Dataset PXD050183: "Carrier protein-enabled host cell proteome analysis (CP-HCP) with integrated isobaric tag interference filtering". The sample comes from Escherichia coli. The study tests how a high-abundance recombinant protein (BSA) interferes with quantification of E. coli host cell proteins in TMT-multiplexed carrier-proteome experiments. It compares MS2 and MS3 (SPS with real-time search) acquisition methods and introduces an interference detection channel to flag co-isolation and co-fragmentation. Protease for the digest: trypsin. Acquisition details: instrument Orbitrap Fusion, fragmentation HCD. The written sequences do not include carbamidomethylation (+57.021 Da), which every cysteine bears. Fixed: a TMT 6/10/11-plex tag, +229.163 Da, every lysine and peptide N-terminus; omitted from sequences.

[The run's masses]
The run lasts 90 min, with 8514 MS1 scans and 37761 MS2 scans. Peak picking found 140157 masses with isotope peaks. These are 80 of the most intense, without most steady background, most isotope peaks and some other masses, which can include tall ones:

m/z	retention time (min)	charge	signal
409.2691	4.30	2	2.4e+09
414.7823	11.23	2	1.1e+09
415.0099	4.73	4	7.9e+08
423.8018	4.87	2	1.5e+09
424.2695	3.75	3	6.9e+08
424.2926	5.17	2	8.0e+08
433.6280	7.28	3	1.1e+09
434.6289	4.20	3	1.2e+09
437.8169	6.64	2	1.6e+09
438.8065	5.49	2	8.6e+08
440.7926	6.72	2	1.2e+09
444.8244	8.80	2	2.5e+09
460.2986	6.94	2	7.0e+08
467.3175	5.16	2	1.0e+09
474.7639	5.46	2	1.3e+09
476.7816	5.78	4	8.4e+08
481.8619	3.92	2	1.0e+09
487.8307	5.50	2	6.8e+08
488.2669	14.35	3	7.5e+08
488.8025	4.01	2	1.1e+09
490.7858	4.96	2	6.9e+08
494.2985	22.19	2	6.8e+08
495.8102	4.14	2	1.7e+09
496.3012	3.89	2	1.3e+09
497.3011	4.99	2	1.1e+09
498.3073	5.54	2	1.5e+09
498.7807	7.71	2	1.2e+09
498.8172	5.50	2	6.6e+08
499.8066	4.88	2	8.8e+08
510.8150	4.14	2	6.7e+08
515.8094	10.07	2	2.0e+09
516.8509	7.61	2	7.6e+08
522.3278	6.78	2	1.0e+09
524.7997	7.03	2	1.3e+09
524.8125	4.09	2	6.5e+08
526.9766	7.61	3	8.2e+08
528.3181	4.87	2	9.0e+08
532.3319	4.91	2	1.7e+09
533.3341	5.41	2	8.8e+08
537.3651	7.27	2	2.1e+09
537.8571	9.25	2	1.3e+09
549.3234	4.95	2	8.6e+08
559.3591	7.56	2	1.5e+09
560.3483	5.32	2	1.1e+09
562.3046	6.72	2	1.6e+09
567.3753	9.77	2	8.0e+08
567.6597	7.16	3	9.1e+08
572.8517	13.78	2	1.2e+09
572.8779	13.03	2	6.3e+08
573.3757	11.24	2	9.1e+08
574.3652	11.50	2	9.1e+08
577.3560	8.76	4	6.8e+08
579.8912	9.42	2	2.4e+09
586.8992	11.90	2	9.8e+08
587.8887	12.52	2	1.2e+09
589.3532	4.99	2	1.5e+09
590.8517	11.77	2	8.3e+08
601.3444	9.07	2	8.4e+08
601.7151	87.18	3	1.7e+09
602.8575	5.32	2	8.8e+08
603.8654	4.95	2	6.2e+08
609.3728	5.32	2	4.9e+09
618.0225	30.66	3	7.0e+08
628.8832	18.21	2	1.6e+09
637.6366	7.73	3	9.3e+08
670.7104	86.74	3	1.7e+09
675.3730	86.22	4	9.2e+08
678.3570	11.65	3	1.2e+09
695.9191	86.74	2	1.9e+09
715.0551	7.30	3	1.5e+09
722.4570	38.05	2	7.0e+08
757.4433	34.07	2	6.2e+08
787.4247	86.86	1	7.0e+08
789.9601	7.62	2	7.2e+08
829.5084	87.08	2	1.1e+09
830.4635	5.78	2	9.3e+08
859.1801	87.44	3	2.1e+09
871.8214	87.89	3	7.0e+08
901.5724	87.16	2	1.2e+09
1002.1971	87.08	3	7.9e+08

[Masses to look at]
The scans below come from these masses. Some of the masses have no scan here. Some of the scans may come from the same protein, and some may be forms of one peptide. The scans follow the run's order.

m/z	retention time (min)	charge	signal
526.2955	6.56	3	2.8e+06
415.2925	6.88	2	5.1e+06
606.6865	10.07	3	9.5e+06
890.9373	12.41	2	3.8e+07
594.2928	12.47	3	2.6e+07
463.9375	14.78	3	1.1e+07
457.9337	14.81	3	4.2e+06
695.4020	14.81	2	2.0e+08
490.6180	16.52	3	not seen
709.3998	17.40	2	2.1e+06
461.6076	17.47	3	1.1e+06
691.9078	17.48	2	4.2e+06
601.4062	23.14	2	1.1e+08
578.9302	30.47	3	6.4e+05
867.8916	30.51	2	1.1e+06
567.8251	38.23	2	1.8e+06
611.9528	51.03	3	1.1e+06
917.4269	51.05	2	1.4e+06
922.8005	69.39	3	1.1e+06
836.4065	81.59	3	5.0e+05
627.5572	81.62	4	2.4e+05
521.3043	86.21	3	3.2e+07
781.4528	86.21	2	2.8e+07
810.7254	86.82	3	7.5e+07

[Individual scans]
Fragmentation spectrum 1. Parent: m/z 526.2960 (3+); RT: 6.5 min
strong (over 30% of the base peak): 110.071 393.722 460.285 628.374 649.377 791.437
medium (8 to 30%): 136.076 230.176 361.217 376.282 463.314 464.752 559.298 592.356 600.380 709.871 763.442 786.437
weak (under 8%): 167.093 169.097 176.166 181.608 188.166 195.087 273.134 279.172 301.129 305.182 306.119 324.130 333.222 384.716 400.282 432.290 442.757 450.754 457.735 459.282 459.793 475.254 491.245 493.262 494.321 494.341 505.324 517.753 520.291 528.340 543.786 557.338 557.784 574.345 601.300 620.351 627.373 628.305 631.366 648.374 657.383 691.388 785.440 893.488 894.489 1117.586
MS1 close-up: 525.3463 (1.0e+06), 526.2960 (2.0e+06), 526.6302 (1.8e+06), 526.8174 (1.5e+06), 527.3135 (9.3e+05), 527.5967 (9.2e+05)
Proposed peptide: MVPAYHGESK, probability 0.99
From: Bifunctional purine biosynthesis protein PurH (purH, P15639)
Explained peaks: 110.071 H immonium; 136.076 Y immonium; 167.093 internal-HG-CO; 169.097 internal-PA; 195.087 internal-HG; 273.134 internal-YH-CO; 301.129 internal-YH; 306.119 internal-HGE-H2O; 324.130 internal-HGE; 333.222 a1; 361.217 b1; 376.282 y1; 384.716 y5-H2O++; 393.722 y5++; 432.290 a2; 460.285 b2; 463.314 y2; 464.752 b6++; 475.254 y6++; 493.262 b7++; 520.291 precursor-H2O+++; 557.338 b3; 557.784 b8++; 559.298 y8++; 574.345 y3-H2O; 592.356 y3; 600.380 a4; 601.300 b9++; 628.374 b4; 631.366 y4-H2O; 649.377 y4; 763.442 a5; 786.437 y5; 791.437 b5; 1117.586 y8

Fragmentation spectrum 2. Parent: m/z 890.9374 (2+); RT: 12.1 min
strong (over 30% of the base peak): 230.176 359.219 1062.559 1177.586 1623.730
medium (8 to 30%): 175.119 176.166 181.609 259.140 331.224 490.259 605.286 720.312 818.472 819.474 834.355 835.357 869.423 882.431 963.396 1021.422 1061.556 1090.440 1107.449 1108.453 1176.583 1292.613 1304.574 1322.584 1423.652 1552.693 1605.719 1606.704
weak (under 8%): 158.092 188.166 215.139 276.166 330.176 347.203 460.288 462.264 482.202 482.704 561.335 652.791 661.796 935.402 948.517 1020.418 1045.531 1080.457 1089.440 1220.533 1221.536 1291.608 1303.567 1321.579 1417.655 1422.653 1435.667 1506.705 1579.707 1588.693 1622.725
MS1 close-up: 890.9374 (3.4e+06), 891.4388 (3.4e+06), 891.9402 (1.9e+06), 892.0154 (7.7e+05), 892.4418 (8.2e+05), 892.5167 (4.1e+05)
Proposed peptide: EMDDNEGSLTLATR, probability 0.99
From: Bifunctional purine biosynthesis protein PurH (purH, P15639)
Explained peaks: 158.092 y1-NH3; 175.119 y1; 215.139 internal-LT; 259.140 y2-NH3; 276.166 y2; 330.176 y3-NH3; 331.224 a1; 347.203 y3; 359.219 b1; 460.288 y4; 462.264 a2; 490.259 b2; 561.335 y5; 605.286 b3; 720.312 b4; 818.472 y8; 834.355 b5; 835.357 b5 isotope; 882.431 precursor-NH3++; 935.402 a6; 963.396 b6; 1020.418 b7; 1061.556 y10; 1089.440 b8-H2O; 1107.449 b8; 1176.583 y11; 1220.533 b9; 1291.608 y12; 1303.567 b10-H2O; 1304.574 b10-NH3; 1321.579 b10; 1417.655 b11-NH3; 1422.653 y13

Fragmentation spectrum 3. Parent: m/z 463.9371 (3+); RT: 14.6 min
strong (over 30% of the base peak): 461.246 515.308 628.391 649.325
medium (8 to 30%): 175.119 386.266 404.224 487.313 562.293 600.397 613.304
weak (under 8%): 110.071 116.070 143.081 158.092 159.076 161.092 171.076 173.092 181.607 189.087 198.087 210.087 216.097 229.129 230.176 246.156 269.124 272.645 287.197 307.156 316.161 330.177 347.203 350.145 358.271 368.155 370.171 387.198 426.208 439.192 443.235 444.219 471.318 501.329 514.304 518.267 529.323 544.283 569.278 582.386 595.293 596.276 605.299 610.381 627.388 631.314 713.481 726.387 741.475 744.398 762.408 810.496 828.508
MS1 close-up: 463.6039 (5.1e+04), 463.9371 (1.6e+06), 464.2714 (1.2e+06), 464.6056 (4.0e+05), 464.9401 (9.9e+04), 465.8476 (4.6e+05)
Proposed peptide: GVELLSTGGTAR, probability 0.99
From: Bifunctional purine biosynthesis protein PurH (purH, P15639)
Explained peaks: 158.092 y1-NH3; 159.076 internal-TG; 161.092 internal-ST-CO; 171.076 internal-ST-H2O; 173.092 internal-TA; 175.119 y1; 189.087 internal-ST; 198.087 internal-TGG-H2O; 216.097 internal-TGG; 229.129 y2-NH3; 246.156 y2; 272.645 y6-H2O++; 316.161 y7-H2O++; 330.177 y3-NH3; 347.203 y3; 387.198 y4-NH3; 404.224 y4; 443.235 y5-H2O; 444.219 y5-NH3; 461.246 y5; 544.283 y6-H2O; 562.293 y6; 610.381 b4-H2O; 628.391 b4; 631.314 y7-H2O; 649.325 y7; 741.475 b5; 744.398 y8-H2O; 762.408 y8; 810.496 b6-H2O; 828.508 b6

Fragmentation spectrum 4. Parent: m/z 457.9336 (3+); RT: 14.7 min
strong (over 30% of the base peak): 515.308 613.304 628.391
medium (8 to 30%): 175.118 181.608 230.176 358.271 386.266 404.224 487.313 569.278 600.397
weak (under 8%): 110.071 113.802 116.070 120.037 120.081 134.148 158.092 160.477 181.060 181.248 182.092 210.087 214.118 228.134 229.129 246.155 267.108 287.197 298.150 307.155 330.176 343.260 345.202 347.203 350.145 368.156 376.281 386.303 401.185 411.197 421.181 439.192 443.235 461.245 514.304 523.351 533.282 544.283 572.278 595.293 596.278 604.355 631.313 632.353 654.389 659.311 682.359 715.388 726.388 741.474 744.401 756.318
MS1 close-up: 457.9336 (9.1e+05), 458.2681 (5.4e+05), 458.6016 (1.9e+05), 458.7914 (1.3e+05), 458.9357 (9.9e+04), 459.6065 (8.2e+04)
Against scan 3, this peptide measures about 18.01 Da lighter. Shared peaks include that scan's b4, b5, y1, y2, y3, y4 and y5. Moved by the same mass: scan 3's y6 to 544.283, y7 to 631.313, y8 to 744.401.
Proposed peptide: GVELLST[-18.0106]GGTAR, probability 0.75 or GVELLS[-18.0106]TGGTAR, probability 0.15
Positional isomers that this scan does not fully resolve.
From: Bifunctional purine biosynthesis protein PurH (purH, P15639)
Explained peaks, taking the likeliest candidate: 158.092 y1-NH3; 175.118 y1; 229.129 y2-NH3; 246.155 y2; 307.155 y7-H2O++; 330.176 y3-NH3; 347.203 y3; 404.224 y4; 443.235 y5-H2O; 461.245 y5; 487.313 a3; 515.308 b3; 544.283 y6; 613.304 y7-H2O; 628.391 b4; 631.313 y7; 726.388 y8-H2O; 741.474 b5; 744.401 y8

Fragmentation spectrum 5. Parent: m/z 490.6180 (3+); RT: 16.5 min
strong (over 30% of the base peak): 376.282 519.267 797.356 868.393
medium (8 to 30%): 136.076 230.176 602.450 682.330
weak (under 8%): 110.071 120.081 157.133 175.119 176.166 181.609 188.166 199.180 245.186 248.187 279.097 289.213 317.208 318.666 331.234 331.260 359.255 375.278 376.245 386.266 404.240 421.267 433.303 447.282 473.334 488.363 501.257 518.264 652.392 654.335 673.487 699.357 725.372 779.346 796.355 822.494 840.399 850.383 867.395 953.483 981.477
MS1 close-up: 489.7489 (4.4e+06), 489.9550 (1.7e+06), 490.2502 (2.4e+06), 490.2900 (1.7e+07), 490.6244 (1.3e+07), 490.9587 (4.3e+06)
Proposed peptide: SSDYDAIIK, probability 0.99
From: Bifunctional purine biosynthesis protein PurH (purH, P15639)
Explained peaks: 136.076 Y immonium; 245.186 y2++; 289.213 a1; 317.208 b1; 359.255 y1-NH3; 376.245 a2; 376.282 y1; 404.240 b2; 501.257 b3-H2O; 519.267 b3; 602.450 y3; 654.335 a4; 673.487 y4; 682.330 b4; 779.346 b5-H2O; 797.356 b5; 840.399 a6; 850.383 b6-H2O; 868.393 b6; 953.483 a7; 981.477 b7

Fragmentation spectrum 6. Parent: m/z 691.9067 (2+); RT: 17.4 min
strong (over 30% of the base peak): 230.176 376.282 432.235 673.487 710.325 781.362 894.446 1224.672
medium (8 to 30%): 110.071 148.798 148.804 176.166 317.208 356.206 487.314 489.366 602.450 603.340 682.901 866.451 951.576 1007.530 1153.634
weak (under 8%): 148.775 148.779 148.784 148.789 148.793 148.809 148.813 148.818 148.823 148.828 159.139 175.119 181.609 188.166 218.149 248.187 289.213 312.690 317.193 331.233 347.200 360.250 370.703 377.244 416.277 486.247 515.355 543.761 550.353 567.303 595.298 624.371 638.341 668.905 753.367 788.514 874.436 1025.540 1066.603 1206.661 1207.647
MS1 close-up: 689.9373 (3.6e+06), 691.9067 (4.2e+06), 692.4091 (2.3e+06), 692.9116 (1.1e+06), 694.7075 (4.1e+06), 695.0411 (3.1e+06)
Relative to scan 5, the neutral mass is about 87.03 Da lighter. Shared peaks include that scan's b1, y1, y3 and y4. Moved by the same mass: scan 5's b3 to 432.235 (b2 here), b4 to 595.298 (b3 here), b5 to 710.325 (b4 here), b6 to 781.362 (b5 here), b7 to 894.446 (b6 here).
Proposed peptide: SDYDAIIK, probability 0.99
From: Bifunctional purine biosynthesis protein PurH (purH, P15639)
Explained peaks: 289.213 a1; 317.208 b1; 376.282 y1; 432.235 b2; 489.366 y2; 567.303 a3; 595.298 b3; 602.450 y3; 673.487 y4; 682.901 precursor-H2O++; 710.325 b4; 753.367 a5; 781.362 b5; 788.514 y5; 866.451 a6; 894.446 b6; 951.576 y6; 1007.530 b7; 1066.603 y7

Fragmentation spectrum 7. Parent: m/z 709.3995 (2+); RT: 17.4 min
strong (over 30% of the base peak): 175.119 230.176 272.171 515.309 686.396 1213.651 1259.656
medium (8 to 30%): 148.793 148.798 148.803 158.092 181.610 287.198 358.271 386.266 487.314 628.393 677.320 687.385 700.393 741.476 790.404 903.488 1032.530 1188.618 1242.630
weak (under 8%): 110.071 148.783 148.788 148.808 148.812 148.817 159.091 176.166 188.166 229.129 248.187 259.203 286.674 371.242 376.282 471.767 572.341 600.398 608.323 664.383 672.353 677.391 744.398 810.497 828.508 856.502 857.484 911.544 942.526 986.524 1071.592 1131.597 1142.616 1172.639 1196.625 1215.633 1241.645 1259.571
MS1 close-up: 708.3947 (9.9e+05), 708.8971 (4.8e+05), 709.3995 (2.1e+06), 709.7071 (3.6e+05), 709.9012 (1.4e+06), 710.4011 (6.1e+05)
Proposed peptide: GVELLST[+27.9949]GGTAR, probability 0.40 or GVELLSTGGT[+27.9949]AR, probability 0.25 or GVELLS[+27.9949]TGGTAR, probability 0.15 or none of these, probability 0.20
Positional isomers that this scan does not fully resolve.
From: Bifunctional purine biosynthesis protein PurH (purH, P15639), if the peptide is right
Explained peaks, taking the likeliest candidate: 158.092 y1-NH3; 175.119 y1; 229.129 y2-NH3; 358.271 a2; 386.266 b2; 487.314 a3; 515.309 b3; 600.398 a4; 628.393 b4; 677.320 y7; 700.393 precursor-H2O++; 741.476 b5; 790.404 y8; 810.497 b6-H2O; 828.508 b6; 903.488 y9; 1032.530 y10; 1071.592 b9; 1131.597 y11; 1172.639 b10

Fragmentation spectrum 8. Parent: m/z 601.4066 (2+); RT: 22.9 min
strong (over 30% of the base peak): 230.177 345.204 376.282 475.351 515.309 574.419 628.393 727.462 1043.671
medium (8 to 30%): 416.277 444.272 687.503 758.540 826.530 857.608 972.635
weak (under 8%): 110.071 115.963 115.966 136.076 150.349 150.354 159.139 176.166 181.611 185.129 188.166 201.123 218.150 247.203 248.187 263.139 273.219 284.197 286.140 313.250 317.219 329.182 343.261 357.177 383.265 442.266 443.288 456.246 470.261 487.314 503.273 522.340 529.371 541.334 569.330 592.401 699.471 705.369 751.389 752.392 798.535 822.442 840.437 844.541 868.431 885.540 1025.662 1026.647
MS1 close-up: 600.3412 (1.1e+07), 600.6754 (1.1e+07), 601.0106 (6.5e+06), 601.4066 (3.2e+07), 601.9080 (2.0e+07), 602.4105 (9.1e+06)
Proposed peptide: DVAIVVK, probability 0.98
From: Bifunctional purine biosynthesis protein PurH (purH, P15639)
Explained peaks: 185.129 internal-AI; 345.204 b1; 376.282 y1; 416.277 a2; 444.272 b2; 475.351 y2; 487.314 a3; 515.309 b3; 574.419 y3; 592.401 precursor-H2O++; 628.393 b4; 687.503 y4; 699.471 a5; 727.462 b5; 758.540 y5; 798.535 a6; 826.530 b6; 857.608 y6

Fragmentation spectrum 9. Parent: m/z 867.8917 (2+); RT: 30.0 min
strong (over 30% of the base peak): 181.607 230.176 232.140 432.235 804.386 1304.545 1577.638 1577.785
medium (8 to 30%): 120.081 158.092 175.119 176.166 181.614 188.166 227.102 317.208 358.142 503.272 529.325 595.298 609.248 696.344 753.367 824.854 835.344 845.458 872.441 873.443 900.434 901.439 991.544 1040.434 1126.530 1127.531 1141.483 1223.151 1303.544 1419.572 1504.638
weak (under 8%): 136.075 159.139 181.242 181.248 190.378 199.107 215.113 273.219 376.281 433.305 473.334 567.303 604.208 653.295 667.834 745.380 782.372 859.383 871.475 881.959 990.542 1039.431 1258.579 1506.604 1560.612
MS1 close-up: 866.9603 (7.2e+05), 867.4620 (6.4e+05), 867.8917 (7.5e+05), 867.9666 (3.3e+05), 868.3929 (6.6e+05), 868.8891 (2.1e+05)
Proposed peptide: SDYTGFPEMMDGR, probability 0.99
From: Bifunctional purine biosynthesis protein PurH (purH, P15639)
Explained peaks: 120.081 F immonium; 136.075 Y immonium; 158.092 y1-NH3; 175.119 y1; 215.113 y2-NH3; 232.140 y2; 317.208 b1; 358.142 internal-PEM; 432.235 b2; 567.303 a3; 595.298 b3; 604.208 internal-PEMMD; 609.248 y5; 696.344 b4; 753.367 b5; 835.344 y7; 859.383 precursor-NH3++; 872.441 a6; 873.443 a6 isotope; 900.434 b6; 901.439 b6 isotope; 1039.431 y9; 1126.530 b8; 1303.544 y11

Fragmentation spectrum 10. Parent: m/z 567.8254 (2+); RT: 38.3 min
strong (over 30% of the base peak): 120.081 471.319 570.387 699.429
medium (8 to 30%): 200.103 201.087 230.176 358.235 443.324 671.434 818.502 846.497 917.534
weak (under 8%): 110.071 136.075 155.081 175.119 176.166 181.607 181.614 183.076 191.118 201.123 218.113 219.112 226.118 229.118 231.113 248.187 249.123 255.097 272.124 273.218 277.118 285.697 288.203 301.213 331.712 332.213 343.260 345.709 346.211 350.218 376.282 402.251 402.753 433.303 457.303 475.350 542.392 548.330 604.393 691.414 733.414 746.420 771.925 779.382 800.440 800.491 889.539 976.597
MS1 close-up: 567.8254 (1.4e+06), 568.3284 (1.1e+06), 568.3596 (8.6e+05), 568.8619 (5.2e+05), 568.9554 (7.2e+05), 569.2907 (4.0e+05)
Proposed peptide: AGIVEFAQA, probability 0.99
From: Bifunctional purine biosynthesis protein PurH (purH, P15639)
Explained peaks: 120.081 F immonium; 191.118 internal-FA-CO; 200.103 y2-H2O; 201.087 y2-NH3; 201.123 internal-VE-CO; 218.113 y2; 219.112 internal-FA; 229.118 internal-VE; 272.124 y3-NH3; 273.218 a1; 277.118 internal-EF; 301.213 b1; 358.235 b2; 443.324 a3; 471.319 b3; 542.392 a4; 570.387 b4; 671.434 a5; 699.429 b5; 818.502 a6; 846.497 b6; 889.539 a7; 917.534 b7

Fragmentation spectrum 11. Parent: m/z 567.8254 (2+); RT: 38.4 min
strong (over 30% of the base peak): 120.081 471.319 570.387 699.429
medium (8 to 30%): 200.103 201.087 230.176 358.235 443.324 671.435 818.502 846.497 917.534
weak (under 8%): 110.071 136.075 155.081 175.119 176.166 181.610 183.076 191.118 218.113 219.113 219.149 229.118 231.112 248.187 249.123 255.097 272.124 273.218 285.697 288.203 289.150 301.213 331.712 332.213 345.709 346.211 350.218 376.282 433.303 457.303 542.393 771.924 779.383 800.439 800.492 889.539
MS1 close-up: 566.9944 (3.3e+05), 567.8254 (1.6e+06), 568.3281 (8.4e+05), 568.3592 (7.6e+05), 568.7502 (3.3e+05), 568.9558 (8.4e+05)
The same precursor as scan 10 and at about the same time. Recurring here: that scan's b1, b2, b3, b4, b5, b6, b7 and y2.
Proposed peptide: AGIVEFAQA, probability 0.99
From: Bifunctional purine biosynthesis protein PurH (purH, P15639)
Explained peaks: 120.081 F immonium; 191.118 internal-FA-CO; 200.103 y2-H2O; 201.087 y2-NH3; 218.113 y2; 219.113 internal-FA; 229.118 internal-VE; 272.124 y3-NH3; 273.218 a1; 289.150 y3; 301.213 b1; 358.235 b2; 443.324 a3; 471.319 b3; 542.393 a4; 570.387 b4; 671.435 a5; 699.429 b5; 818.502 a6; 846.497 b6; 889.539 a7; 917.534 b7

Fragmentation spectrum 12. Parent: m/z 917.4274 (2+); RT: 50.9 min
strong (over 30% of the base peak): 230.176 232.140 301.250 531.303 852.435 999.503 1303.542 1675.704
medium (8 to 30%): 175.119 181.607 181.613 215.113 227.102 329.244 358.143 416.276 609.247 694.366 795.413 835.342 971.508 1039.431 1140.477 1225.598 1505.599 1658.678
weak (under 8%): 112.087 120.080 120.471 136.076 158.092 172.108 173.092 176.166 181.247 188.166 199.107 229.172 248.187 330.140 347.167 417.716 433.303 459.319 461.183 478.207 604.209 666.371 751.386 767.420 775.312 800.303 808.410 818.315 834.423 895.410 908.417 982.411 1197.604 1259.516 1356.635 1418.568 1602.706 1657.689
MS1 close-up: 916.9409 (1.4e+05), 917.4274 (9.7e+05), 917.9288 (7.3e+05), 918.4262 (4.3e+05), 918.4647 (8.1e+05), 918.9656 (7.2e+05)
Relative to scan 9, this peptide measures about 99.07 Da heavier. Recurring here: scan 9's y1, y2, y5, y7, y9 and y11. Shifted by that mass: scan 9's b2 to 531.303 (b3 here), b3 to 694.366 (b4 here), b4 to 795.413 (b5 here), b5 to 852.435 (b6 here), b6 to 999.503 (b7 here).
Proposed peptide: VSDYTGFPEMMDGR, probability 0.99
From: Bifunctional purine biosynthesis protein PurH (purH, P15639)
Explained peaks: 112.087 R-NH3 immonium; 120.080 F immonium; 136.076 Y immonium; 158.092 y1-NH3; 175.119 y1; 199.107 internal-PE-CO; 215.113 y2-NH3; 227.102 internal-PE; 232.140 y2; 330.140 y3-NH3; 347.167 y3; 358.143 internal-PEM; 461.183 y4-NH3; 478.207 y4; 531.303 b3; 604.209 internal-PEMMD; 609.247 y5; 694.366 b4; 795.413 b5; 818.315 y7-NH3; 834.423 b6-H2O; 835.342 y7; 852.435 b6; 908.417 precursor-H2O++; 971.508 a7; 982.411 y8; 999.503 b7; 1039.431 y9; 1140.477 y10; 1197.604 a9; 1225.598 b9; 1303.542 y11; 1356.635 b10; 1418.568 y12; 1505.599 y13; 1602.706 b12

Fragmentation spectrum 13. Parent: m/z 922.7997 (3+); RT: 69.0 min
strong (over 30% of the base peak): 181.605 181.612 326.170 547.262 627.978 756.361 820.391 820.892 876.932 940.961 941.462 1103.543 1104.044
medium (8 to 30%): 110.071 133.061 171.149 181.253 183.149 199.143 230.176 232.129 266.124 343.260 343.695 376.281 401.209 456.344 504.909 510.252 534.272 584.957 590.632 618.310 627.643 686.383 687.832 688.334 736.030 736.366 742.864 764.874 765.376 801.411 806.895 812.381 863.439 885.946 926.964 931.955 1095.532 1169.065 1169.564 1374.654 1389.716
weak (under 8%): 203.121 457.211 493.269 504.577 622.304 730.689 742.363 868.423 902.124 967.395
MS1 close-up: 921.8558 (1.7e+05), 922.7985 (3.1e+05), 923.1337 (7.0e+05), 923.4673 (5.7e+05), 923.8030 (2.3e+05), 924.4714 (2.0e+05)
Proposed peptide: RGQDDAIMEEHQIQPIDMVVVN, probability 0.99
From: Bifunctional purine biosynthesis protein PurH (purH, P15639)
Explained peaks: 110.071 H immonium; 133.061 y1; 232.129 y2; 326.170 internal-PID; 343.695 b4++; 401.209 b5++; 457.211 internal-PIDM; 493.269 b7++; 686.383 b4; 687.832 b10++; 688.334 b10++ isotope; 756.361 b11++; 801.411 b5; 820.391 b12++; 820.892 b12++ isotope; 868.423 b13-NH3++; 876.932 b13++; 931.955 b14-H2O++; 940.961 b14++; 941.462 b14++ isotope; 1103.543 b17++; 1169.065 b18++; 1374.654 b10

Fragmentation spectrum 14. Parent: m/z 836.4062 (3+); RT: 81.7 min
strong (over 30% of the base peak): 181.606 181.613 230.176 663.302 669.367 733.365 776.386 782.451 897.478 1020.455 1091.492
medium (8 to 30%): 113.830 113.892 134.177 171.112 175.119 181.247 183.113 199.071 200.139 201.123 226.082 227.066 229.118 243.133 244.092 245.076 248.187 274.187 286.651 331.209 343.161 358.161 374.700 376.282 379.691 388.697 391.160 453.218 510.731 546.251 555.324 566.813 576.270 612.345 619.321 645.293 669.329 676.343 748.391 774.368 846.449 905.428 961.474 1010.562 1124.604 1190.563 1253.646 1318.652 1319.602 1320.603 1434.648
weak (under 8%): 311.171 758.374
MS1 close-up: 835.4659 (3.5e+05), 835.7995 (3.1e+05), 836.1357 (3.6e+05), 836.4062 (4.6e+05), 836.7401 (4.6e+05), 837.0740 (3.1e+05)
Proposed peptide: EGCSLEDAVENIDIGGPTM[+15.9949]VR, probability 0.99
From: Bifunctional purine biosynthesis protein PurH (purH, P15639)
Explained peaks: 171.112 internal-AV; 175.119 y1; 183.113 internal-SL-H2O; 201.123 internal-SL; 226.082 internal-EN-H2O; 227.066 internal-ED-H2O; 229.118 internal-VE; 243.133 internal-LE; 244.092 internal-EN; 245.076 internal-ED; 274.187 y2; 343.161 internal-VEN; 358.161 internal-LED; 555.324 y5-CH4SO; 576.270 b3; 612.345 y6-CH4SO; 619.321 y5; 645.293 b4-H2O; 663.302 b4; 669.367 y7-CH4SO; 676.343 y6; 733.365 y7; 748.391 a5; 758.374 b5-H2O; 776.386 b5; 782.451 y8-CH4SO; 846.449 y8; 897.478 y9-CH4SO; 905.428 b6; 961.474 y9; 1010.562 y10-CH4SO; 1020.455 b7; 1091.492 b8; 1124.604 y11-CH4SO; 1190.563 b9; 1253.646 y12-CH4SO; 1319.602 b10

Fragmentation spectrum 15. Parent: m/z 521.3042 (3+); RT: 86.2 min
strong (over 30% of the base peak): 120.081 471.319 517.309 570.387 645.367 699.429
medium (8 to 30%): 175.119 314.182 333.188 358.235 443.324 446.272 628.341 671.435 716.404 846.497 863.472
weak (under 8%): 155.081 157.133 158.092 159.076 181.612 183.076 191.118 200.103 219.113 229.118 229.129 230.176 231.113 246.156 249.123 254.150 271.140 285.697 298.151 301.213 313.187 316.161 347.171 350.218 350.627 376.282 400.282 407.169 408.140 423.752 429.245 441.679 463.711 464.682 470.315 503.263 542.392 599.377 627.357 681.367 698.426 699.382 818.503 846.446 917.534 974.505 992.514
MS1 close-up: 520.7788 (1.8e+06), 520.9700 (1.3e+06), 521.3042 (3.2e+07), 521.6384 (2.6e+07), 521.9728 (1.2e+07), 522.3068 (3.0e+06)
Compared with scan 10, the neutral mass is about 427.25 Da heavier. Recurring here: that scan's b5, b6 and b7. Moved by the same mass: scan 10's y2 to 645.367 (y6 here).
Proposed peptide: AGIVEFAQALSAR, probability 0.99
From: Bifunctional purine biosynthesis protein PurH (purH, P15639)
Explained peaks: 120.081 F immonium; 158.092 y1-NH3; 159.076 internal-SA; 175.119 y1; 191.118 internal-FA-CO; 200.103 internal-AQ; 219.113 internal-FA; 229.118 internal-VE; 229.129 y2-NH3; 246.156 y2; 271.140 internal-AQA; 313.187 internal-QAL; 314.182 y6-H2O++; 316.161 y3-NH3; 333.188 y3; 347.171 internal-FAQ; 429.245 y4-NH3; 446.272 y4; 517.309 y5; 627.357 y6-H2O; 628.341 y6-NH3; 645.367 y6; 699.382 y7-NH3; 699.429 b5; 716.404 y7; 846.446 y8-NH3; 846.497 b6; 863.472 y8; 917.534 b7; 974.505 y9-H2O; 992.514 y9

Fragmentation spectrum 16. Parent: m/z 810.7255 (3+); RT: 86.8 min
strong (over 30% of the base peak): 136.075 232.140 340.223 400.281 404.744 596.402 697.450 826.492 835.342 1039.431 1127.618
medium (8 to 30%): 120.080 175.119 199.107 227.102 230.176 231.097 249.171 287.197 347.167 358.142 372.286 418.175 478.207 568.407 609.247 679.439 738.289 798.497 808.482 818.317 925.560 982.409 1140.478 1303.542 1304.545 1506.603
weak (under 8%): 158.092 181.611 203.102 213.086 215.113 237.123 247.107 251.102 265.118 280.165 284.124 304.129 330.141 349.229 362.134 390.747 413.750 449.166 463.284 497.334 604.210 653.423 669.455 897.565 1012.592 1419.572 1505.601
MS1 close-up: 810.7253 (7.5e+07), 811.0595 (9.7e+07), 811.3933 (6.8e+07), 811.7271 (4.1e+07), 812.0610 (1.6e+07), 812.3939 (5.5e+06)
Relative to scan 12, this peptide measures about 596.31 Da heavier. Shared peaks include scan 12's y4, y5, y7, y8, y9, y10, y11 and y13. Shifted by that mass: that scan's b3 to 1127.618 (b9 here).
Proposed peptide: GLPVTEVSDYTGFPEMMDGR, probability 0.99
From: Bifunctional purine biosynthesis protein PurH (purH, P15639)
Explained peaks: 120.080 F immonium; 136.075 Y immonium; 158.092 y1-NH3; 175.119 y1; 199.107 internal-PE-CO; 215.113 y2-NH3; 227.102 internal-PE; 231.097 y4-NH3++; 232.140 y2; 237.123 internal-YT-CO; 247.107 internal-YT-H2O; 265.118 internal-YT; 330.141 y3-NH3; 347.167 y3; 358.142 internal-PEM; 418.175 y7++; 478.207 y4; 596.402 b4; 604.210 internal-PEMMD; 609.247 y5; 679.439 b5-H2O; 697.450 b5; 738.289 y6; 808.482 b6-H2O; 818.317 y7-NH3; 826.492 b6; 835.342 y7; 897.565 a7; 925.560 b7; 982.409 y8; 1012.592 b8; 1039.431 y9; 1127.618 b9; 1140.478 y10; 1303.542 y11; 1304.545 y11 isotope; 1505.601 y13; 1506.603 y13 isotope

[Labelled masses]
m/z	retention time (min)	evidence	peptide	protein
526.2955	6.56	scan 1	MVPAYHGESK	purH
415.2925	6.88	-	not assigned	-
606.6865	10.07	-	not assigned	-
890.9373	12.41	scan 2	EMDDNEGSLTLATR	purH
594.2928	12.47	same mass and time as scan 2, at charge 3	EMDDNEGSLTLATR	purH
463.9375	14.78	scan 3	GVELLSTGGTAR	purH
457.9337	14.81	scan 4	GVELLST[-18.0106]GGTAR (site uncertain)	purH
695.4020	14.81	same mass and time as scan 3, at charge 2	GVELLSTGGTAR	purH
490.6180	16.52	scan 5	SSDYDAIIK	purH
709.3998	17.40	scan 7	GVELLST[+27.9949]GGTAR (only a guess)	purH, if the peptide is right
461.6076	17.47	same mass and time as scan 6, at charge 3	SDYDAIIK	purH
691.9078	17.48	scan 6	SDYDAIIK	purH
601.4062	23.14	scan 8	DVAIVVK	purH
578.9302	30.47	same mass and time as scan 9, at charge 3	SDYTGFPEMMDGR	purH
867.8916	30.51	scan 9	SDYTGFPEMMDGR	purH
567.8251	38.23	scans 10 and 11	AGIVEFAQA	purH
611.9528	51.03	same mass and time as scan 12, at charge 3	VSDYTGFPEMMDGR	purH
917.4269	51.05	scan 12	VSDYTGFPEMMDGR	purH
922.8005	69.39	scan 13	RGQDDAIMEEHQIQPIDMVVVN	purH
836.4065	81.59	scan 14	EGCSLEDAVENIDIGGPTM[+15.9949]VR	purH
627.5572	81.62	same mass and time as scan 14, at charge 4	EGCSLEDAVENIDIGGPTM[+15.9949]VR	purH
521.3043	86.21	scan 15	AGIVEFAQALSAR	purH
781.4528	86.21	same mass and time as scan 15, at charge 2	AGIVEFAQALSAR	purH
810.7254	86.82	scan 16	GLPVTEVSDYTGFPEMMDGR	purH

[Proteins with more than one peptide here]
- Scans 1, 2, 3, 4, 5, 6, 8, 9, 10, 11, 12, 13, 14, 15 and 16: 13 peptides of Bifunctional purine biosynthesis protein PurH (purH, P15639). These scans cover residues 18-42, 48-67, 83-104, 115-135, 143-172 and 197-206 of its 529 residues. Scan 7 may belong here too.